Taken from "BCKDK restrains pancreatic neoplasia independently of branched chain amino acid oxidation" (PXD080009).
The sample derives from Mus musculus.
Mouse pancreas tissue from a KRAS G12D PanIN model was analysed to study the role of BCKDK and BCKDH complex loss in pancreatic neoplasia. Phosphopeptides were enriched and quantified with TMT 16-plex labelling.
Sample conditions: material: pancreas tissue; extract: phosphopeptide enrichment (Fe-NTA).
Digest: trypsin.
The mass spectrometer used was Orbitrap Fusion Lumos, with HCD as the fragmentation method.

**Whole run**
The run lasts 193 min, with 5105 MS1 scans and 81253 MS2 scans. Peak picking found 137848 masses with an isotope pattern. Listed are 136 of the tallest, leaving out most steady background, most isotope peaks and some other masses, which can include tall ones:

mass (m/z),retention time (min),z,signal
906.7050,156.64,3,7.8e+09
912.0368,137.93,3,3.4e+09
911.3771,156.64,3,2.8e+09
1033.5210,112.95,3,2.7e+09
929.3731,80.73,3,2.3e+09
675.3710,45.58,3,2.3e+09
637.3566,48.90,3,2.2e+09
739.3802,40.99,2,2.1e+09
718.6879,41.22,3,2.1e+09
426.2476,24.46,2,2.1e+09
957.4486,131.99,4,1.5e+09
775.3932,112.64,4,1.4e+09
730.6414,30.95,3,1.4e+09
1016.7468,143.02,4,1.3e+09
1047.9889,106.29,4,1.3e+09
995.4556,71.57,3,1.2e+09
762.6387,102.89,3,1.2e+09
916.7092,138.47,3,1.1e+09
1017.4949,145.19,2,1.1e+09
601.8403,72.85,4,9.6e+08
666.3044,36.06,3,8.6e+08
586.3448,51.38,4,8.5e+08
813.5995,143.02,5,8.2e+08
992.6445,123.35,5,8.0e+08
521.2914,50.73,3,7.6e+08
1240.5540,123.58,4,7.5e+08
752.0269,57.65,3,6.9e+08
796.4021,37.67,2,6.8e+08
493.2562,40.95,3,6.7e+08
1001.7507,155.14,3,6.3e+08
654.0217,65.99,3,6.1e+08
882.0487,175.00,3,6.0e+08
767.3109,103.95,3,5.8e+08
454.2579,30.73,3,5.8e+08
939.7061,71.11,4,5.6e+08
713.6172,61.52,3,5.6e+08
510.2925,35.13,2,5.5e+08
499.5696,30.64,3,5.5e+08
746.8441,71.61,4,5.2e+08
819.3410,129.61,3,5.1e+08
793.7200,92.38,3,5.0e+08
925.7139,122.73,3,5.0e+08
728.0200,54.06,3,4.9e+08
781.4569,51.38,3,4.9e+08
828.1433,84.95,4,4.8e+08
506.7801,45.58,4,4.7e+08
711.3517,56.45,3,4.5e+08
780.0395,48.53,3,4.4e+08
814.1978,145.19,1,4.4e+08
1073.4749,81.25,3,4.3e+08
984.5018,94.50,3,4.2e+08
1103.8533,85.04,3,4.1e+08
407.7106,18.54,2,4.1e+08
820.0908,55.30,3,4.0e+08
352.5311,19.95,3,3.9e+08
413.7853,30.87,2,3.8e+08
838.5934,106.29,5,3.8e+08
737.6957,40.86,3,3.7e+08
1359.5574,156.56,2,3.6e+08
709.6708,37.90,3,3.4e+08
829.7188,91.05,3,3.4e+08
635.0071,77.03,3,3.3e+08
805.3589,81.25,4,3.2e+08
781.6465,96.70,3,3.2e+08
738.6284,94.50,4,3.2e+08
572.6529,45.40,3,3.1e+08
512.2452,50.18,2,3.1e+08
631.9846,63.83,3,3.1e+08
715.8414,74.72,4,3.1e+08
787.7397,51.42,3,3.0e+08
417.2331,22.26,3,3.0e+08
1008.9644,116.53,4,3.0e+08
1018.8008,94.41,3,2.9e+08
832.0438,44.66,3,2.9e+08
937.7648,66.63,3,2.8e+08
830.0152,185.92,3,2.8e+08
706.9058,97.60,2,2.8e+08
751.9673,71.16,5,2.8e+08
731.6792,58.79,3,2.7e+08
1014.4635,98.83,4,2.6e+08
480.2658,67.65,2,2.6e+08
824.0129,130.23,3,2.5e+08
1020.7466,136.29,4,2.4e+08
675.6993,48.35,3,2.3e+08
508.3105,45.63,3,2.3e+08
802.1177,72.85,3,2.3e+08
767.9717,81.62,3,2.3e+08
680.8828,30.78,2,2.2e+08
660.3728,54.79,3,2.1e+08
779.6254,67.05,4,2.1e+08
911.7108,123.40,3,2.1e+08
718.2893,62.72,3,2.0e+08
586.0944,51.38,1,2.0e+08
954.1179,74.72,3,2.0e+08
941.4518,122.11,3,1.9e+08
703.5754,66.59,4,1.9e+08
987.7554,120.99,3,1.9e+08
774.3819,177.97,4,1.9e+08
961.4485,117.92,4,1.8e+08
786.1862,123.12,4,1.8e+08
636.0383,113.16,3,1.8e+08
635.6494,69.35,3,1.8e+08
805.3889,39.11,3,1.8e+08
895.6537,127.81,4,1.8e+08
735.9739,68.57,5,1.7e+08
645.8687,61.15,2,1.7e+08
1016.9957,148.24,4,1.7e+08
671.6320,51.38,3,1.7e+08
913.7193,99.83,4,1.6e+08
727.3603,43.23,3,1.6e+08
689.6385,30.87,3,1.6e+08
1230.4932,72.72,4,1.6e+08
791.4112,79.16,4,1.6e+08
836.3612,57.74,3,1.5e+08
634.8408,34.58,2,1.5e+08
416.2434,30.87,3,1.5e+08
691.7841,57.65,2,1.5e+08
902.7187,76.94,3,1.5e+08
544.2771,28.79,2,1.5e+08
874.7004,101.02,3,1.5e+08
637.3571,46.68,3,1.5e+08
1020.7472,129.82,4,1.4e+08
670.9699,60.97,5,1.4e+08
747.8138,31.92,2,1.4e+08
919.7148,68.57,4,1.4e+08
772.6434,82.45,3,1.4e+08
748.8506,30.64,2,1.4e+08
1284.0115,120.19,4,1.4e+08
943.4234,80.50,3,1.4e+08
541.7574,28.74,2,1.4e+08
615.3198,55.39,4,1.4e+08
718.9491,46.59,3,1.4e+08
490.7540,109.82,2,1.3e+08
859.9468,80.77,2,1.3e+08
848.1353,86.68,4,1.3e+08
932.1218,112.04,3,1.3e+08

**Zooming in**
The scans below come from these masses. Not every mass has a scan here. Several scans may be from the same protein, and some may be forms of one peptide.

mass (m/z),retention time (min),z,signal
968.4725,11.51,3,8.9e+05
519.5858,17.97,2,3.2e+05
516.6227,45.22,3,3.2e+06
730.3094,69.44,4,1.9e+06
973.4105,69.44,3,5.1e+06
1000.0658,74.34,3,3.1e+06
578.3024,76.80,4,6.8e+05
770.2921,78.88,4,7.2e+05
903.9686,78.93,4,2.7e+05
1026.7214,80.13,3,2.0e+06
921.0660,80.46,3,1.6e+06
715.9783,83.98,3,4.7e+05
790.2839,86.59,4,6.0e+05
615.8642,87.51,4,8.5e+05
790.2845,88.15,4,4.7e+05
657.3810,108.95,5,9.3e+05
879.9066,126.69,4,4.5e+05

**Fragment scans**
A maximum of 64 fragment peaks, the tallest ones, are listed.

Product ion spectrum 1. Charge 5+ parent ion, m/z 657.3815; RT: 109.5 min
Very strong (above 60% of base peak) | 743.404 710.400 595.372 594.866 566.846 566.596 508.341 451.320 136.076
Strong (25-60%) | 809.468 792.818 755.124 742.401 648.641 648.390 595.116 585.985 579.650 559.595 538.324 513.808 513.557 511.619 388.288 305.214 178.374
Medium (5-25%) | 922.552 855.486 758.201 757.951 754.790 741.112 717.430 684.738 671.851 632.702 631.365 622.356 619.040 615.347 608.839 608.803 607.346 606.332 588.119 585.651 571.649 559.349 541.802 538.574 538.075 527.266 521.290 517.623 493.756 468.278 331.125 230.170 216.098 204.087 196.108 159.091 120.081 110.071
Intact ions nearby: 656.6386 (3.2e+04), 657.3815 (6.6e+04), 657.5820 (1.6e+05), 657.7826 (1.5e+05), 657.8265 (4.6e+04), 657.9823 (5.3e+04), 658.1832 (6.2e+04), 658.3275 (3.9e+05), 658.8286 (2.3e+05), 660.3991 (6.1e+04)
Fragment assignments: 305.214 is tag ion | 451.320 is y1 | 508.341 is y2 | 521.290 is b2 | 595.372 is y3 | 710.400 is y4 | 809.468 is y5 | 922.552 is y6
Top hit: (tmtpro)-TDS(ph)RDK(tmtpro)PLK(tmtpro)DVIIVDSGK(tmtpro), 0.75; or (tmtpro)-T(ph)DSRDK(tmtpro)PLK(tmtpro)DVIIVDSGK(tmtpro), 0.15
The fragments leave the site open.
Source protein: Peptidyl-prolyl cis-trans isomerase B (Ppib, P24369)

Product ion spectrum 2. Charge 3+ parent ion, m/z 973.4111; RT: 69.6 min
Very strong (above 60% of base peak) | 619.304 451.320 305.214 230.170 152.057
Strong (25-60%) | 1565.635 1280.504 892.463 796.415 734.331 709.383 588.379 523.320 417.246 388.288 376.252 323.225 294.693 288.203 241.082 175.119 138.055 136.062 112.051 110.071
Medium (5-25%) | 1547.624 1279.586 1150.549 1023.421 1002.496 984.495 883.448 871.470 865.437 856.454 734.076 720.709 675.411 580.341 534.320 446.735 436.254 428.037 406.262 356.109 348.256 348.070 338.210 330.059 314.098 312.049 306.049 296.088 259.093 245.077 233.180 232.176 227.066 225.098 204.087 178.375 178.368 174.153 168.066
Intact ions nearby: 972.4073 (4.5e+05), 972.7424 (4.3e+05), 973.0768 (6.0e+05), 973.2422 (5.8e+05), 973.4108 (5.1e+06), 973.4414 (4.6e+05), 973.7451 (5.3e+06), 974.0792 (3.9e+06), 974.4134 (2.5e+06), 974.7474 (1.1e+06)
Fragment assignments: 110.071 is immonium H | 294.693 is y2++ | 305.214 is tag ion | 338.210 is y3++ | 348.256 is a1 | 376.252 is b1 | 446.735 is y5++ | 451.320 is y1 | 523.320 is b2 | 580.341 is b3 | 588.379 is y2 | 675.411 is y3 | 709.383 is b4 | 796.415 is b5 | 865.437 is b6-H2O | 883.448 is b6 | 892.463 is y5 | 984.495 is b7 | 1150.549 is y7 | 1279.586 is y8
Top hit: (tmtpro)-AFGESSTES(ph)DEDEEEGC(cam)SHK(tmtpro), 0.95
Source protein: E3 ubiquitin-protein ligase PPP1R11 (Ppp1r11, A5A4Y9)

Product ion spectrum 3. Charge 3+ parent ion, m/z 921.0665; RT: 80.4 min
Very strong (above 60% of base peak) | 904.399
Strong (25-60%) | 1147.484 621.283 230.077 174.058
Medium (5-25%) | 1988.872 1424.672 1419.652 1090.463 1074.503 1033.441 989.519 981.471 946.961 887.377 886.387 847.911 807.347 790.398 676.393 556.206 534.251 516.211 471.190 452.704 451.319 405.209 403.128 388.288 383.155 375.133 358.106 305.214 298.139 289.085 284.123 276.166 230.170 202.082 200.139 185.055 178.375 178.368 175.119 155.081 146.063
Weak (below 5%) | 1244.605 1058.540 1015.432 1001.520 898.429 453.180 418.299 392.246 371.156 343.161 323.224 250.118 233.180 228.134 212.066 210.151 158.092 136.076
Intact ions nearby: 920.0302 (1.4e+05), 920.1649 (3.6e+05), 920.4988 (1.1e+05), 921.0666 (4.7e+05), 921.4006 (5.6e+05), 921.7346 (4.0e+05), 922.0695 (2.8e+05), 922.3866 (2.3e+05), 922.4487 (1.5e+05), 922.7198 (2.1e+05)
Fragment assignments: 146.063 is a1 | 155.081 is PG internal | 158.092 is y1-NH3 | 174.058 is b1 | 175.119 is y1 | 200.139 is NL-CO internal | 202.082 is DN-CO internal | 228.134 is NL internal | 230.077 is DN internal | 276.166 is y2 | 284.123 is GEP internal | 289.085 is b2 | 305.214 is tag ion | 343.161 is DNL internal | 371.156 is PGES internal | 375.133 is a3 | 403.128 is b3 | 405.209 is y3 | 452.704 is y8++ | 516.211 is b4 | 534.251 is y4 | 556.206 is b5-NH3 | 621.283 is y5 | 676.393 is K(tmtpro)GGE internal | 790.398 is y12++ | 807.347 is y7 | 847.911 is y13++ | 886.387 is y8-H2O | 887.377 is y8-NH3 | 898.429 is y14++ | 904.399 is y8 | 946.961 is y15++ | 981.471 is y16-H3PO4++ | 1015.432 is y9-H2O | 1033.441 is y9 | 1074.503 is y18-H3PO4++ | 1090.463 is y10 | 1147.484 is y11
Top hit: (ac)-MDNLGES(ph)PTDK(tmtpro)GGEPGESEETR, 0.99
Source protein: Transcription initiation factor TFIID subunit 11 (Taf11, Q99JX1)

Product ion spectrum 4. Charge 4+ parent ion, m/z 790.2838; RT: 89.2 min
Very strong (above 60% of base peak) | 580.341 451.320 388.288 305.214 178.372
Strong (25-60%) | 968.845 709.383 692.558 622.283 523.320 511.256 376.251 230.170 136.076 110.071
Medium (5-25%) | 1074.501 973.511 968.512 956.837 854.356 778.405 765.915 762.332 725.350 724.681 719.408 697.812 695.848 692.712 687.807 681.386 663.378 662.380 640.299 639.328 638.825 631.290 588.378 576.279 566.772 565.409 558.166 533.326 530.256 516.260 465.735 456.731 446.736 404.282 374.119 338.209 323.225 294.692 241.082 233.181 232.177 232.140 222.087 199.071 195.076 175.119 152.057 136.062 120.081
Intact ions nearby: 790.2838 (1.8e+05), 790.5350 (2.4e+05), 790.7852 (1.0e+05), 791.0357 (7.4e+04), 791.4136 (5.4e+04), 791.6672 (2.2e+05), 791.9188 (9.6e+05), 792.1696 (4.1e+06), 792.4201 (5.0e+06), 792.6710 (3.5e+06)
Against scan 2, the neutral mass is about 239.89 Da heavier. The peaks in common include scan 2's b2, b3, b4, y1, y2, y2++, y3++ and y5++.
Fragment assignments: 110.071 is immonium H | 120.081 is immonium F | 294.692 is y2++ | 305.214 is tag ion | 338.209 is y3++ | 374.119 is EDE internal | 376.251 is b1 | 446.736 is y5++ | 451.320 is y1 | 511.256 is y6++ | 523.320 is b2 | 566.772 is y7-H2O++ | 580.341 is b3 | 588.378 is y2 | 631.290 is y8-H2O++ | 640.299 is y8++ | 681.386 is a4 | 697.812 is y9++ | 709.383 is b4 | 762.332 is y10++ | 778.405 is b5-H3PO4 | 854.356 is y12-H3PO4++
Top hit: (tmtpro)-AFGES(ph)S(ph)T(ph)ES(ph)DEDEEEGC(cam)SHK(tmtpro), 0.98
Source protein: E3 ubiquitin-protein ligase PPP1R11 (Ppp1r11, A5A4Y9)

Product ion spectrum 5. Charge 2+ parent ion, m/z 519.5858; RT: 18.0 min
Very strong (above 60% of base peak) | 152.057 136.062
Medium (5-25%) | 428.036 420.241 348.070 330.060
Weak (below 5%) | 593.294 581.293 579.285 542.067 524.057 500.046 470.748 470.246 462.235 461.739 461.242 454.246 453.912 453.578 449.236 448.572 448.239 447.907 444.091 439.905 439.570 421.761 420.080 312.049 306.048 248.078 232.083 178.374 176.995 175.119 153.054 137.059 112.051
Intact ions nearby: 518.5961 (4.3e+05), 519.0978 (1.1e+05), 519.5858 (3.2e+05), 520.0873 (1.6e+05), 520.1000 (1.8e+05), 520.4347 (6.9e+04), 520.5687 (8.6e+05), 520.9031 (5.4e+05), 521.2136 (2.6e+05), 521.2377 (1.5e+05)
Fragment assignments: no ion series assigned
Top hit: no peptide assigned

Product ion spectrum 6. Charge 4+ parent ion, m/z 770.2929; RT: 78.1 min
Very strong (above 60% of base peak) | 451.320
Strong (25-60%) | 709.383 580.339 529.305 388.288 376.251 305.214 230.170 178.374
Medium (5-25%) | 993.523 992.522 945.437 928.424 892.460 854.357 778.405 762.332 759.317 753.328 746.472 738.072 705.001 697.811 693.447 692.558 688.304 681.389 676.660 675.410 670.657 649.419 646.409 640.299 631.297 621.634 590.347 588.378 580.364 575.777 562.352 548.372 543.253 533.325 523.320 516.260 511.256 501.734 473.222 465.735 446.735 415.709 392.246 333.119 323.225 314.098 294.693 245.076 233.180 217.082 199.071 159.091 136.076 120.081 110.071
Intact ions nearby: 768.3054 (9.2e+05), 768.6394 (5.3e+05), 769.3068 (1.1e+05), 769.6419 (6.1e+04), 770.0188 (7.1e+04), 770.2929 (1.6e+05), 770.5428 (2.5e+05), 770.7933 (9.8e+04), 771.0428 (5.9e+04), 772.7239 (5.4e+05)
Relative to scan 4, the neutral mass is about 79.96 Da lighter. The peaks in common include scan 4's y1, y2, y2++, y5++, y6++, y8++, y9++ and y10++.
Fragment assignments: 110.071 is immonium H | 120.081 is immonium F | 217.082 is DE-CO internal | 245.076 is DE internal | 294.693 is y2++ | 305.214 is tag ion | 376.251 is b1 | 446.735 is y5++ | 451.320 is y1 | 511.256 is y6++ | 523.320 is b2 | 575.777 is y7++ | 580.339 is b3 | 588.378 is y2 | 631.297 is y8-H2O++ | 640.299 is y8++ | 675.410 is y3 | 681.389 is a4 | 697.811 is y9++ | 709.383 is b4 | 753.328 is y10-H2O++ | 762.332 is y10++ | 778.405 is b5-H3PO4 | 854.357 is y12-H3PO4++ | 892.460 is y5
Top hit: (tmtpro)-AFGES(ph)S(ph)TES(ph)DEDEEEGC(cam)SHK(tmtpro), 0.50; or (tmtpro)-AFGES(ph)ST(ph)ES(ph)DEDEEEGC(cam)SHK(tmtpro), 0.25; or (tmtpro)-AFGESS(ph)T(ph)ES(ph)DEDEEEGC(cam)SHK(tmtpro), 0.10; or (tmtpro)-AFGES(ph)S(ph)T(ph)ESDEDEEEGC(cam)SHK(tmtpro), 0.05
The fragments leave the site open.
Source protein: E3 ubiquitin-protein ligase PPP1R11 (Ppp1r11, A5A4Y9)

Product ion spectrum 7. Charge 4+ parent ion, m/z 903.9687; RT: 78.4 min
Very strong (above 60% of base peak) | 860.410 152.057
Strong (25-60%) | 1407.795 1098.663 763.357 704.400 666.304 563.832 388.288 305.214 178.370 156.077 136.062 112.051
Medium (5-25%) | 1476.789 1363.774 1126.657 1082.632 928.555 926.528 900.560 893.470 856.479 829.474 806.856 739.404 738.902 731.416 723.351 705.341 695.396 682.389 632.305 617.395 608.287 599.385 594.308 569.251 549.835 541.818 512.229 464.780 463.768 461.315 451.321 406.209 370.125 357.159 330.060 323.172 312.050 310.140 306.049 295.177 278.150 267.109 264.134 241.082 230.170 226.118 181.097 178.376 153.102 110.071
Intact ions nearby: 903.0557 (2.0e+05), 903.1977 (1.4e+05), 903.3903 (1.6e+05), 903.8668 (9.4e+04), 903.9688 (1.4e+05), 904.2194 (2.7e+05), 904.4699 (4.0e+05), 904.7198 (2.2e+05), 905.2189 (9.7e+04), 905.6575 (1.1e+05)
Fragment assignments: 110.071 is immonium H | 156.077 is y1 | 267.109 is y2-NH3 | 305.214 is tag ion | 310.140 is PPD internal | 323.172 is PPQ internal | 357.159 is PMQ internal | 461.315 is b1 | 464.780 is b6++ | 512.229 is y4 | 563.832 is b8++ | 569.251 is y5 | 599.385 is PSK(tmtpro)-H2O internal | 608.287 is PPGPMQ internal | 617.395 is PSK(tmtpro) internal | 632.305 is PPQPPD internal | 666.304 is y6 | 704.400 is b11-H3PO4++ | 738.902 is y11++ | 739.404 is y11++ 13C | 763.357 is y7 | 829.474 is PDPSK(tmtpro) internal | 860.410 is y8 | 893.470 is y14++ | 900.560 is a6 | 926.528 is PPDPSK(tmtpro) internal | 928.555 is b6 | 1098.663 is a8 | 1126.657 is b8 | 1407.795 is b11-H3PO4 | 1476.789 is y11
Top hit: (tmtpro)-RPTTPAPTPTT(ph)PPQPPDPSK(tmtpro)PPPGPMQH, 0.80; or (tmtpro)-RPTTPAPTPT(ph)TPPQPPDPSK(tmtpro)PPPGPMQH, 0.10
The fragments leave the site open.
Source protein: E3 ubiquitin-protein ligase PPP1R11 (Ppp1r11, A5A4Y9)

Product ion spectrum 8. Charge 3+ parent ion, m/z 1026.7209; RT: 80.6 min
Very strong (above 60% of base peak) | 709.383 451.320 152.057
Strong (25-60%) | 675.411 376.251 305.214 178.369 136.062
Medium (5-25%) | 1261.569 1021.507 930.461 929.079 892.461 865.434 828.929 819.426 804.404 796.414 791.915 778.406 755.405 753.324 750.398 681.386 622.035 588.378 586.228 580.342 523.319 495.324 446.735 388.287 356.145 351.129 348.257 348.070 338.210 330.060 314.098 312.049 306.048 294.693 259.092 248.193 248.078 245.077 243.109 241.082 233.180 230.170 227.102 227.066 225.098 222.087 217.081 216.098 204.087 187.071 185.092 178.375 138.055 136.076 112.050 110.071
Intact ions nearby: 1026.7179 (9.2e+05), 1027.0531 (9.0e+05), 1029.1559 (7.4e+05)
Against scan 4, the neutral mass is about 79.97 Da lighter. Recurring here: scan 4's b2, b3, b4, y1, y2, y2++, y3++ and y5++.
Fragment assignments: 110.071 is immonium H | 294.693 is y2++ | 305.214 is tag ion | 338.210 is y3++ | 348.257 is a1 | 376.251 is b1 | 446.735 is y5++ | 451.320 is y1 | 495.324 is a2 | 523.319 is b2 | 580.342 is b3 | 588.378 is y2 | 675.411 is y3 | 681.386 is a4 | 709.383 is b4 | 753.324 is y10-H2O++ | 778.406 is b5-H2O | 796.414 is b5 | 865.434 is b6-H3PO4 | 892.461 is y5 | 1021.507 is y6 | 1261.569 is y8-H2O
Top hit: (tmtpro)-AFGESS(ph)T(ph)ES(ph)DEDEEEGC(cam)SHK(tmtpro), 0.70; or (tmtpro)-AFGES(ph)ST(ph)ES(ph)DEDEEEGC(cam)SHK(tmtpro), 0.05; or another sequence or form, 0.25
The fragments leave the site open.
Source protein: E3 ubiquitin-protein ligase PPP1R11 (Ppp1r11, A5A4Y9), if the peptide is right

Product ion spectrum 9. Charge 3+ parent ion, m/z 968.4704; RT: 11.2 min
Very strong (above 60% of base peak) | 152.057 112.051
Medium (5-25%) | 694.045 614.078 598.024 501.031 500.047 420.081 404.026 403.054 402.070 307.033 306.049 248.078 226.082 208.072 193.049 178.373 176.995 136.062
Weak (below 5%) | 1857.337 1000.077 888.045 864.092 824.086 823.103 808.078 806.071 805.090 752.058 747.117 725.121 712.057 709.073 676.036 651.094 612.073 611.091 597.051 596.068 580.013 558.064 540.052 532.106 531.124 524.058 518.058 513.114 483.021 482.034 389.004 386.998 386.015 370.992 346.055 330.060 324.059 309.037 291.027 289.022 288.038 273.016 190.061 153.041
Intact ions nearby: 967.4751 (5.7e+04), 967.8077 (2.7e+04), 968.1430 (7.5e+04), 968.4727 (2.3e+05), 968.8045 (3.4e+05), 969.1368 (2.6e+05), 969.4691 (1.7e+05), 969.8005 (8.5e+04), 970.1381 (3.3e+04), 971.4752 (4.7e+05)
Fragment assignments: no ion series assigned
Top hit: unidentified

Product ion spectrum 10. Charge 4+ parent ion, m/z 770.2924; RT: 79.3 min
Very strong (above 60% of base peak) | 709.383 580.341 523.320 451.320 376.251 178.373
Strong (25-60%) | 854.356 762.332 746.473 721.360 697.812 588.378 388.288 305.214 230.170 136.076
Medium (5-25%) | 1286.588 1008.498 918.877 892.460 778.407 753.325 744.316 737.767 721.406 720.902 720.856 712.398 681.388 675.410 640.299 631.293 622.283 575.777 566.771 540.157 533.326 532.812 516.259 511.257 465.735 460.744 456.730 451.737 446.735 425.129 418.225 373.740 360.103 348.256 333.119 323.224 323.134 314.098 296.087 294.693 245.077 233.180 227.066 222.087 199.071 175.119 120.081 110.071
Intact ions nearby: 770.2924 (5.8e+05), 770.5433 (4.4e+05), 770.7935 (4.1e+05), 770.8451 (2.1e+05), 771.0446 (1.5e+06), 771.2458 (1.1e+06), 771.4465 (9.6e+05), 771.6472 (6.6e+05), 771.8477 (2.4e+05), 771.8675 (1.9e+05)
Against scan 4, this peptide measures about 79.97 Da lighter. Recurring here: scan 4's y1, y2, y2++, y5++, y6++, y8++, y9++ and y10++.
Fragment assignments: 110.071 is immonium H | 120.081 is immonium F | 227.066 is DE-H2O internal | 245.077 is DE internal | 294.693 is y2++ | 305.214 is tag ion | 348.256 is a1 | 360.103 is DED internal | 376.251 is b1 | 418.225 is y4++ | 446.735 is y5++ | 451.320 is y1 | 511.257 is y6++ | 523.320 is b2 | 566.771 is y7-H2O++ | 575.777 is y7++ | 580.341 is b3 | 588.378 is y2 | 631.293 is y8-H2O++ | 640.299 is y8++ | 675.410 is y3 | 681.388 is a4 | 697.812 is y9++ | 709.383 is b4 | 753.325 is y10-H2O++ | 762.332 is y10++ | 778.407 is b5-H3PO4 | 854.356 is y12-H3PO4++ | 892.460 is y5 | 918.877 is y13-H3PO4++
Top hit: (tmtpro)-AFGES(ph)S(ph)TES(ph)DEDEEEGC(cam)SHK(tmtpro), 0.55; or (tmtpro)-AFGES(ph)ST(ph)ES(ph)DEDEEEGC(cam)SHK(tmtpro), 0.25; or (tmtpro)-AFGESS(ph)T(ph)ES(ph)DEDEEEGC(cam)SHK(tmtpro), 0.15
The fragments leave the site open.
Source protein: E3 ubiquitin-protein ligase PPP1R11 (Ppp1r11, A5A4Y9)

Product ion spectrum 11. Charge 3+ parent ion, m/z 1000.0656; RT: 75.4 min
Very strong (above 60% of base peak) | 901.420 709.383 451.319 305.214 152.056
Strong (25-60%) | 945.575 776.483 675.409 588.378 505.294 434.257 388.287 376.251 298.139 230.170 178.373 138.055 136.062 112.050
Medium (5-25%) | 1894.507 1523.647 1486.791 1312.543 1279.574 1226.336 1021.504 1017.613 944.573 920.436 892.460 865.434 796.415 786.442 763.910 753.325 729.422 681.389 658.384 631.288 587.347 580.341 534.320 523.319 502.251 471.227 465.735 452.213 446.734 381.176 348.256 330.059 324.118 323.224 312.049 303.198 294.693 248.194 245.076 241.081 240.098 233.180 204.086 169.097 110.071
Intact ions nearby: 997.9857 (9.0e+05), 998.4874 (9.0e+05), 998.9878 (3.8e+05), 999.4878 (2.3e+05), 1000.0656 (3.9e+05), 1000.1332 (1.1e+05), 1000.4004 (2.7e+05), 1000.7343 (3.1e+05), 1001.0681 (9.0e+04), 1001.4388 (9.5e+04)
Fragment assignments: 110.071 is immonium H | 294.693 is y2++ | 305.214 is tag ion | 348.256 is a1 | 376.251 is b1 | 446.734 is y5++ | 451.319 is y1 | 502.251 is y6-H2O++ | 523.319 is b2 | 580.341 is b3 | 588.378 is y2 | 631.288 is y8-H2O++ | 658.384 is y3-NH3 | 675.409 is y3 | 681.389 is a4 | 709.383 is b4 | 753.325 is y10-H2O++ | 796.415 is b5 | 865.434 is b6-H3PO4 | 892.460 is y5 | 1021.504 is y6 | 1523.647 is y10
Top hit: (tmtpro)-AFGESS(ph)TES(ph)DEDEEEGC(cam)SHK(tmtpro), 0.50; or (tmtpro)-AFGESS(ph)T(ph)ESDEDEEEGC(cam)SHK(tmtpro), 0.30; or (tmtpro)-AFGESST(ph)ES(ph)DEDEEEGC(cam)SHK(tmtpro), 0.15
The fragments leave the site open.
Source protein: E3 ubiquitin-protein ligase PPP1R11 (Ppp1r11, A5A4Y9)

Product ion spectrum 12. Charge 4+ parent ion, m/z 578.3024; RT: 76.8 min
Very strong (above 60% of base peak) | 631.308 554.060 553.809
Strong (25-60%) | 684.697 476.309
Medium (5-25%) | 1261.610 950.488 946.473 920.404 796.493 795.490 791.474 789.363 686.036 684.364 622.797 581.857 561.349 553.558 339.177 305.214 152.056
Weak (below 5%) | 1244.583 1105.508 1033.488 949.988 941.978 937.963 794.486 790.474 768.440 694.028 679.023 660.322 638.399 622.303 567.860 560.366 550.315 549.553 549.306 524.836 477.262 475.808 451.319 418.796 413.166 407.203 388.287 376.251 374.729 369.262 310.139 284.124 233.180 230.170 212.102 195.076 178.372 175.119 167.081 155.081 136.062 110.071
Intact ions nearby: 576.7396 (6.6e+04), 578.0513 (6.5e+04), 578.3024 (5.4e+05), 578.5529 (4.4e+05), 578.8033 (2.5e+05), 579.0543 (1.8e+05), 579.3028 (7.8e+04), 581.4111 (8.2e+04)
Fragment assignments: 175.119 is y1 | 212.102 is PN internal | 305.214 is tag ion | 339.177 is y5-H3PO4++ | 369.262 is b1++ | 407.203 is y3-H3PO4 | 418.796 is b2++ | 476.309 is b3++ | 524.836 is b4++ | 553.809 is parent-H3PO4++++ | 554.060 is parent-H3PO4++++ 13C | 581.857 is b5++ | 631.308 is y10-H3PO4++ | 638.399 is b6++ | 768.440 is b8++ | 1261.610 is y10-H3PO4
Top hit: (tmtpro)-K(tmtpro)VDPNLMENRYS(ph)R, 0.99
Source protein: Platelet endothelial cell adhesion molecule (Pecam1, Q08481)

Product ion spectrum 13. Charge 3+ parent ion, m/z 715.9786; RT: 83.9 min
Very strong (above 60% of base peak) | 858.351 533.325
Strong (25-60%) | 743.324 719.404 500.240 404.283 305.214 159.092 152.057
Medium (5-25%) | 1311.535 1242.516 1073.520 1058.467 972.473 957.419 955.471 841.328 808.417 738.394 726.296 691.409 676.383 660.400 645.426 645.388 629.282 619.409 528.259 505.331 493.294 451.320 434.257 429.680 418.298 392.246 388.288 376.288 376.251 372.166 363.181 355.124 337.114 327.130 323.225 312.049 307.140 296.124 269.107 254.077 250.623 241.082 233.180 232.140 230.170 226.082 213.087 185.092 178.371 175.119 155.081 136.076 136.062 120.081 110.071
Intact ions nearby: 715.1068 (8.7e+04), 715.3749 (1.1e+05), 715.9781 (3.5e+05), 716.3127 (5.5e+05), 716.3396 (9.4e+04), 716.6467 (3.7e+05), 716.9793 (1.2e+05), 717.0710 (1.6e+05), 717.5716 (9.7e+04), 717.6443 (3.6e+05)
Fragment assignments: 110.071 is immonium H | 159.092 is immonium W | 175.119 is y1 | 232.140 is y2 | 250.623 is y4++ | 269.107 is HM internal | 305.214 is tag ion | 363.181 is y3 | 372.166 is y6++ | 376.288 is a1 | 404.283 is b1 | 429.680 is y7++ | 500.240 is y4 | 505.331 is a2 | 533.325 is b2 | 629.282 is y5 | 691.409 is a3 | 719.404 is b3 | 726.296 is y6-NH3 | 743.324 is y6 | 841.328 is y7-NH3 | 858.351 is y7 | 957.419 is y8 | 1058.467 is y9 | 1242.516 is y11-H3PO4
Top hit: (tmtpro)-VEWSS(ph)DTVDNEHMGR, 0.80; or (tmtpro)-VEWS(ph)SDTVDNEHMGR, 0.20
The fragments leave the site open.
Source protein: E3 ubiquitin-protein ligase PPP1R11 (Ppp1r11, A5A4Y9)

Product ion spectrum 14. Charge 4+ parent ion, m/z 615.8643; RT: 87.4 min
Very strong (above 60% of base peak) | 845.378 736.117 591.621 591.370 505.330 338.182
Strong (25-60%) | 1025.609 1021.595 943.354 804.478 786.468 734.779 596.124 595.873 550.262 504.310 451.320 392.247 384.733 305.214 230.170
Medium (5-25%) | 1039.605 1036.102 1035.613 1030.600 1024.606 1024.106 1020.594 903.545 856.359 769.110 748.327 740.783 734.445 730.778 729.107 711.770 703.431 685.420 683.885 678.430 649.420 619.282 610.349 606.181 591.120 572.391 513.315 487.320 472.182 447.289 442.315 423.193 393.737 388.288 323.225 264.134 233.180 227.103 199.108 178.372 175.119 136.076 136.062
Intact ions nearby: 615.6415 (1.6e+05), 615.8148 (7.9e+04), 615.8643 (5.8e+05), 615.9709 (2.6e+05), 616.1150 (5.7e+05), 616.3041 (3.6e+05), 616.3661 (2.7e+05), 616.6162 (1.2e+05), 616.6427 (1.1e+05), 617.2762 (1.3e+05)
Fragment assignments: 305.214 is tag ion | 392.247 is b1 | 442.315 is y2++ | 447.289 is b3-H3PO4++ | 451.320 is y1 | 504.310 is b4-H3PO4++ | 572.391 is y4++ | 591.370 is parent-H3PO4++++ | 591.621 is parent-H3PO4++++ 13C | 610.349 is b6-H3PO4++ | 678.430 is y6++ | 683.885 is b7-H3PO4++
Top hit: (tmtpro)-SK(tmtpro)S(ph)NPDFLK(tmtpro)K(tmtpro), 0.95
Source protein: Myosin phosphatase Rho-interacting protein (Mprip, P97434)

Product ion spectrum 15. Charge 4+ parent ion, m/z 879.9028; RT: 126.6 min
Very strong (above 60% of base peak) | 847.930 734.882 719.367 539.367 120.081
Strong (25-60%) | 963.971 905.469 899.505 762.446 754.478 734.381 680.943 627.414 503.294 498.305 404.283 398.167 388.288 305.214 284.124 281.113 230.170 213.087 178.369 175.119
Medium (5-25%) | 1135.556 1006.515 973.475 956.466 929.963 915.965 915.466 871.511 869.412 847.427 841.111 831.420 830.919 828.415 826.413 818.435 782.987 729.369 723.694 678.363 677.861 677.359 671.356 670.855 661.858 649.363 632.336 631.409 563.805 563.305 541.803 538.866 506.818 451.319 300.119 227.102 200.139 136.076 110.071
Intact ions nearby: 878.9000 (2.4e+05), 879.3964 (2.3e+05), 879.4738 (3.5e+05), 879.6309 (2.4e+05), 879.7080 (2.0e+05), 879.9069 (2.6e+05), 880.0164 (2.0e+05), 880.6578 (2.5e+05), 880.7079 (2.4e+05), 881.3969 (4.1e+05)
Fragment assignments: no ion series assigned
Top hit: no peptide assigned

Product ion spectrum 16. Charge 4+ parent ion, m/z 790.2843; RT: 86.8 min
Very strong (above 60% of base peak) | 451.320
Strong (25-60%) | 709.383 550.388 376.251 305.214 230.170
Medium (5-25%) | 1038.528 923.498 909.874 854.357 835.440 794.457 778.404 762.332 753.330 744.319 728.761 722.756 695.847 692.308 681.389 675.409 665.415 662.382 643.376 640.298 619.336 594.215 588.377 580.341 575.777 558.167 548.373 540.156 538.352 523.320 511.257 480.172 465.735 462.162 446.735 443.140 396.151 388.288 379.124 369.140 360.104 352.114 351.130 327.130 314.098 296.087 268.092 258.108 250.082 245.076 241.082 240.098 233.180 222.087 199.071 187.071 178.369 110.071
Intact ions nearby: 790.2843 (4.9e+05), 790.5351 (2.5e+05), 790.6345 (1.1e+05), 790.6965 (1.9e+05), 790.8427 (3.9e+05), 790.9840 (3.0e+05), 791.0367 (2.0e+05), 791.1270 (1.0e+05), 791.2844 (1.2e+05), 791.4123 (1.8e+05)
The same precursor as scan 4, but 2 min earlier. Recurring here: that scan's b3, b4, y1, y2, y5++, y6++, y8++ and y10++.
Fragment assignments: 110.071 is immonium H | 305.214 is tag ion | 360.104 is DED internal | 376.251 is b1 | 446.735 is y5++ | 451.320 is y1 | 511.257 is y6++ | 523.320 is b2 | 575.777 is y7++ | 580.341 is b3 | 588.377 is y2 | 640.298 is y8++ | 675.409 is y3 | 681.389 is a4 | 709.383 is b4 | 753.330 is y10-H2O++ | 762.332 is y10++ | 778.404 is b5-H3PO4 | 835.440 is y4 | 854.357 is y12-H3PO4++
Top hit: (tmtpro)-AFGES(ph)S(ph)T(ph)ES(ph)DEDEEEGC(cam)SHK(tmtpro), 0.95
Source protein: E3 ubiquitin-protein ligase PPP1R11 (Ppp1r11, A5A4Y9)

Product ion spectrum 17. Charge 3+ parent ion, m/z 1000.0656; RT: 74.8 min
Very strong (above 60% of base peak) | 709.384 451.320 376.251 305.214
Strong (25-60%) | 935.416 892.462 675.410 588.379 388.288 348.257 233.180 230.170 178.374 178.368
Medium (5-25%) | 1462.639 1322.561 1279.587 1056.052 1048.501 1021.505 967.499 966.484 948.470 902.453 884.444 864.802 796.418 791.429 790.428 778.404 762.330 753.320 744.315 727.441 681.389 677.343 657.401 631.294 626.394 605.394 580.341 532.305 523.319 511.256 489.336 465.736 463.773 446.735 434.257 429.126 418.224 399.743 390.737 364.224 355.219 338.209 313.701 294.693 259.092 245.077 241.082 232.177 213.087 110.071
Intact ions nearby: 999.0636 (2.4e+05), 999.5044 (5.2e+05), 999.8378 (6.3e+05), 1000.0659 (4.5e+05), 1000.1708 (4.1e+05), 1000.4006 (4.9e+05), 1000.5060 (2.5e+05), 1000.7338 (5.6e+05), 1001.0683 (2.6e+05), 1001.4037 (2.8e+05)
Relative to scan 2, the neutral mass is about 79.96 Da heavier. The peaks in common include scan 2's y1, y2, y2++, y3, y3++, y5, y5++ and y8.
Fragment assignments: 110.071 is immonium H | 241.082 is EE-H2O internal | 245.077 is DE internal | 259.092 is EE internal | 294.693 is y2++ | 305.214 is tag ion | 338.209 is y3++ | 348.257 is a1 | 376.251 is b1 | 418.224 is y4++ | 446.735 is y5++ | 451.320 is y1 | 511.256 is y6++ | 523.319 is b2 | 580.341 is b3 | 588.379 is y2 | 631.294 is y8-H2O++ | 657.401 is y3-H2O | 675.410 is y3 | 681.389 is a4 | 709.384 is b4 | 762.330 is y10++ | 778.404 is b5-H2O | 796.418 is b5 | 892.462 is y5 | 966.484 is b7-H3PO4 | 1021.505 is y6 | 1279.587 is y8
Top hit: (tmtpro)-AFGESS(ph)TES(ph)DEDEEEGC(cam)SHK(tmtpro), 0.50; or (tmtpro)-AFGESST(ph)ES(ph)DEDEEEGC(cam)SHK(tmtpro), 0.40; or (tmtpro)-AFGESS(ph)T(ph)ESDEDEEEGC(cam)SHK(tmtpro), 0.05
The fragments leave the site open.
Source protein: E3 ubiquitin-protein ligase PPP1R11 (Ppp1r11, A5A4Y9)

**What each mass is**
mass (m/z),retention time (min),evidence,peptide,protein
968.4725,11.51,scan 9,unlabelled,-
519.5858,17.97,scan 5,unlabelled,-
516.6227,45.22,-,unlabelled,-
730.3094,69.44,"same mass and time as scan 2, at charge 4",(tmtpro)-AFGESSTES(ph)DEDEEEGC(cam)SHK(tmtpro),Ppp1r11
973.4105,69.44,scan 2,(tmtpro)-AFGESSTES(ph)DEDEEEGC(cam)SHK(tmtpro),Ppp1r11
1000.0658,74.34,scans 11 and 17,(tmtpro)-AFGESS(ph)TES(ph)DEDEEEGC(cam)SHK(tmtpro) (site uncertain),Ppp1r11
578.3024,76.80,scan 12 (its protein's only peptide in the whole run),(tmtpro)-K(tmtpro)VDPNLMENRYS(ph)R,Pecam1 (rests on one peptide)
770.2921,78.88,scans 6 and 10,(tmtpro)-AFGES(ph)S(ph)TES(ph)DEDEEEGC(cam)SHK(tmtpro) (site uncertain),Ppp1r11
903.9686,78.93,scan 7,(tmtpro)-RPTTPAPTPTT(ph)PPQPPDPSK(tmtpro)PPPGPMQH (site uncertain),Ppp1r11
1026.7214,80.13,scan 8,(tmtpro)-AFGESS(ph)T(ph)ES(ph)DEDEEEGC(cam)SHK(tmtpro) (uncertain),"Ppp1r11, if the peptide is right"
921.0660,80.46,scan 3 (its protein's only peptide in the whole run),(ac)-MDNLGES(ph)PTDK(tmtpro)GGEPGESEETR,Taf11 (rests on one peptide)
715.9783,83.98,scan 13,(tmtpro)-VEWSS(ph)DTVDNEHMGR (site uncertain),Ppp1r11
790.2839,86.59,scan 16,(tmtpro)-AFGES(ph)S(ph)T(ph)ES(ph)DEDEEEGC(cam)SHK(tmtpro),Ppp1r11
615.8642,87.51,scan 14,(tmtpro)-SK(tmtpro)S(ph)NPDFLK(tmtpro)K(tmtpro),Mprip
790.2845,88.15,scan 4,(tmtpro)-AFGES(ph)S(ph)T(ph)ES(ph)DEDEEEGC(cam)SHK(tmtpro),Ppp1r11
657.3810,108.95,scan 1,(tmtpro)-TDS(ph)RDK(tmtpro)PLK(tmtpro)DVIIVDSGK(tmtpro) (site uncertain),Ppib
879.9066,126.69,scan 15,unlabelled,-

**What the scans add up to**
- Scans 2, 4, 6, 7, 10, 11, 13, 16 and 17: 3 peptides of E3 ubiquitin-protein ligase PPP1R11 (Ppp1r11, A5A4Y9). These scans cover residues 46-60, 74-93 and 104-131 of its 131 residues. Scan 8 may belong here too.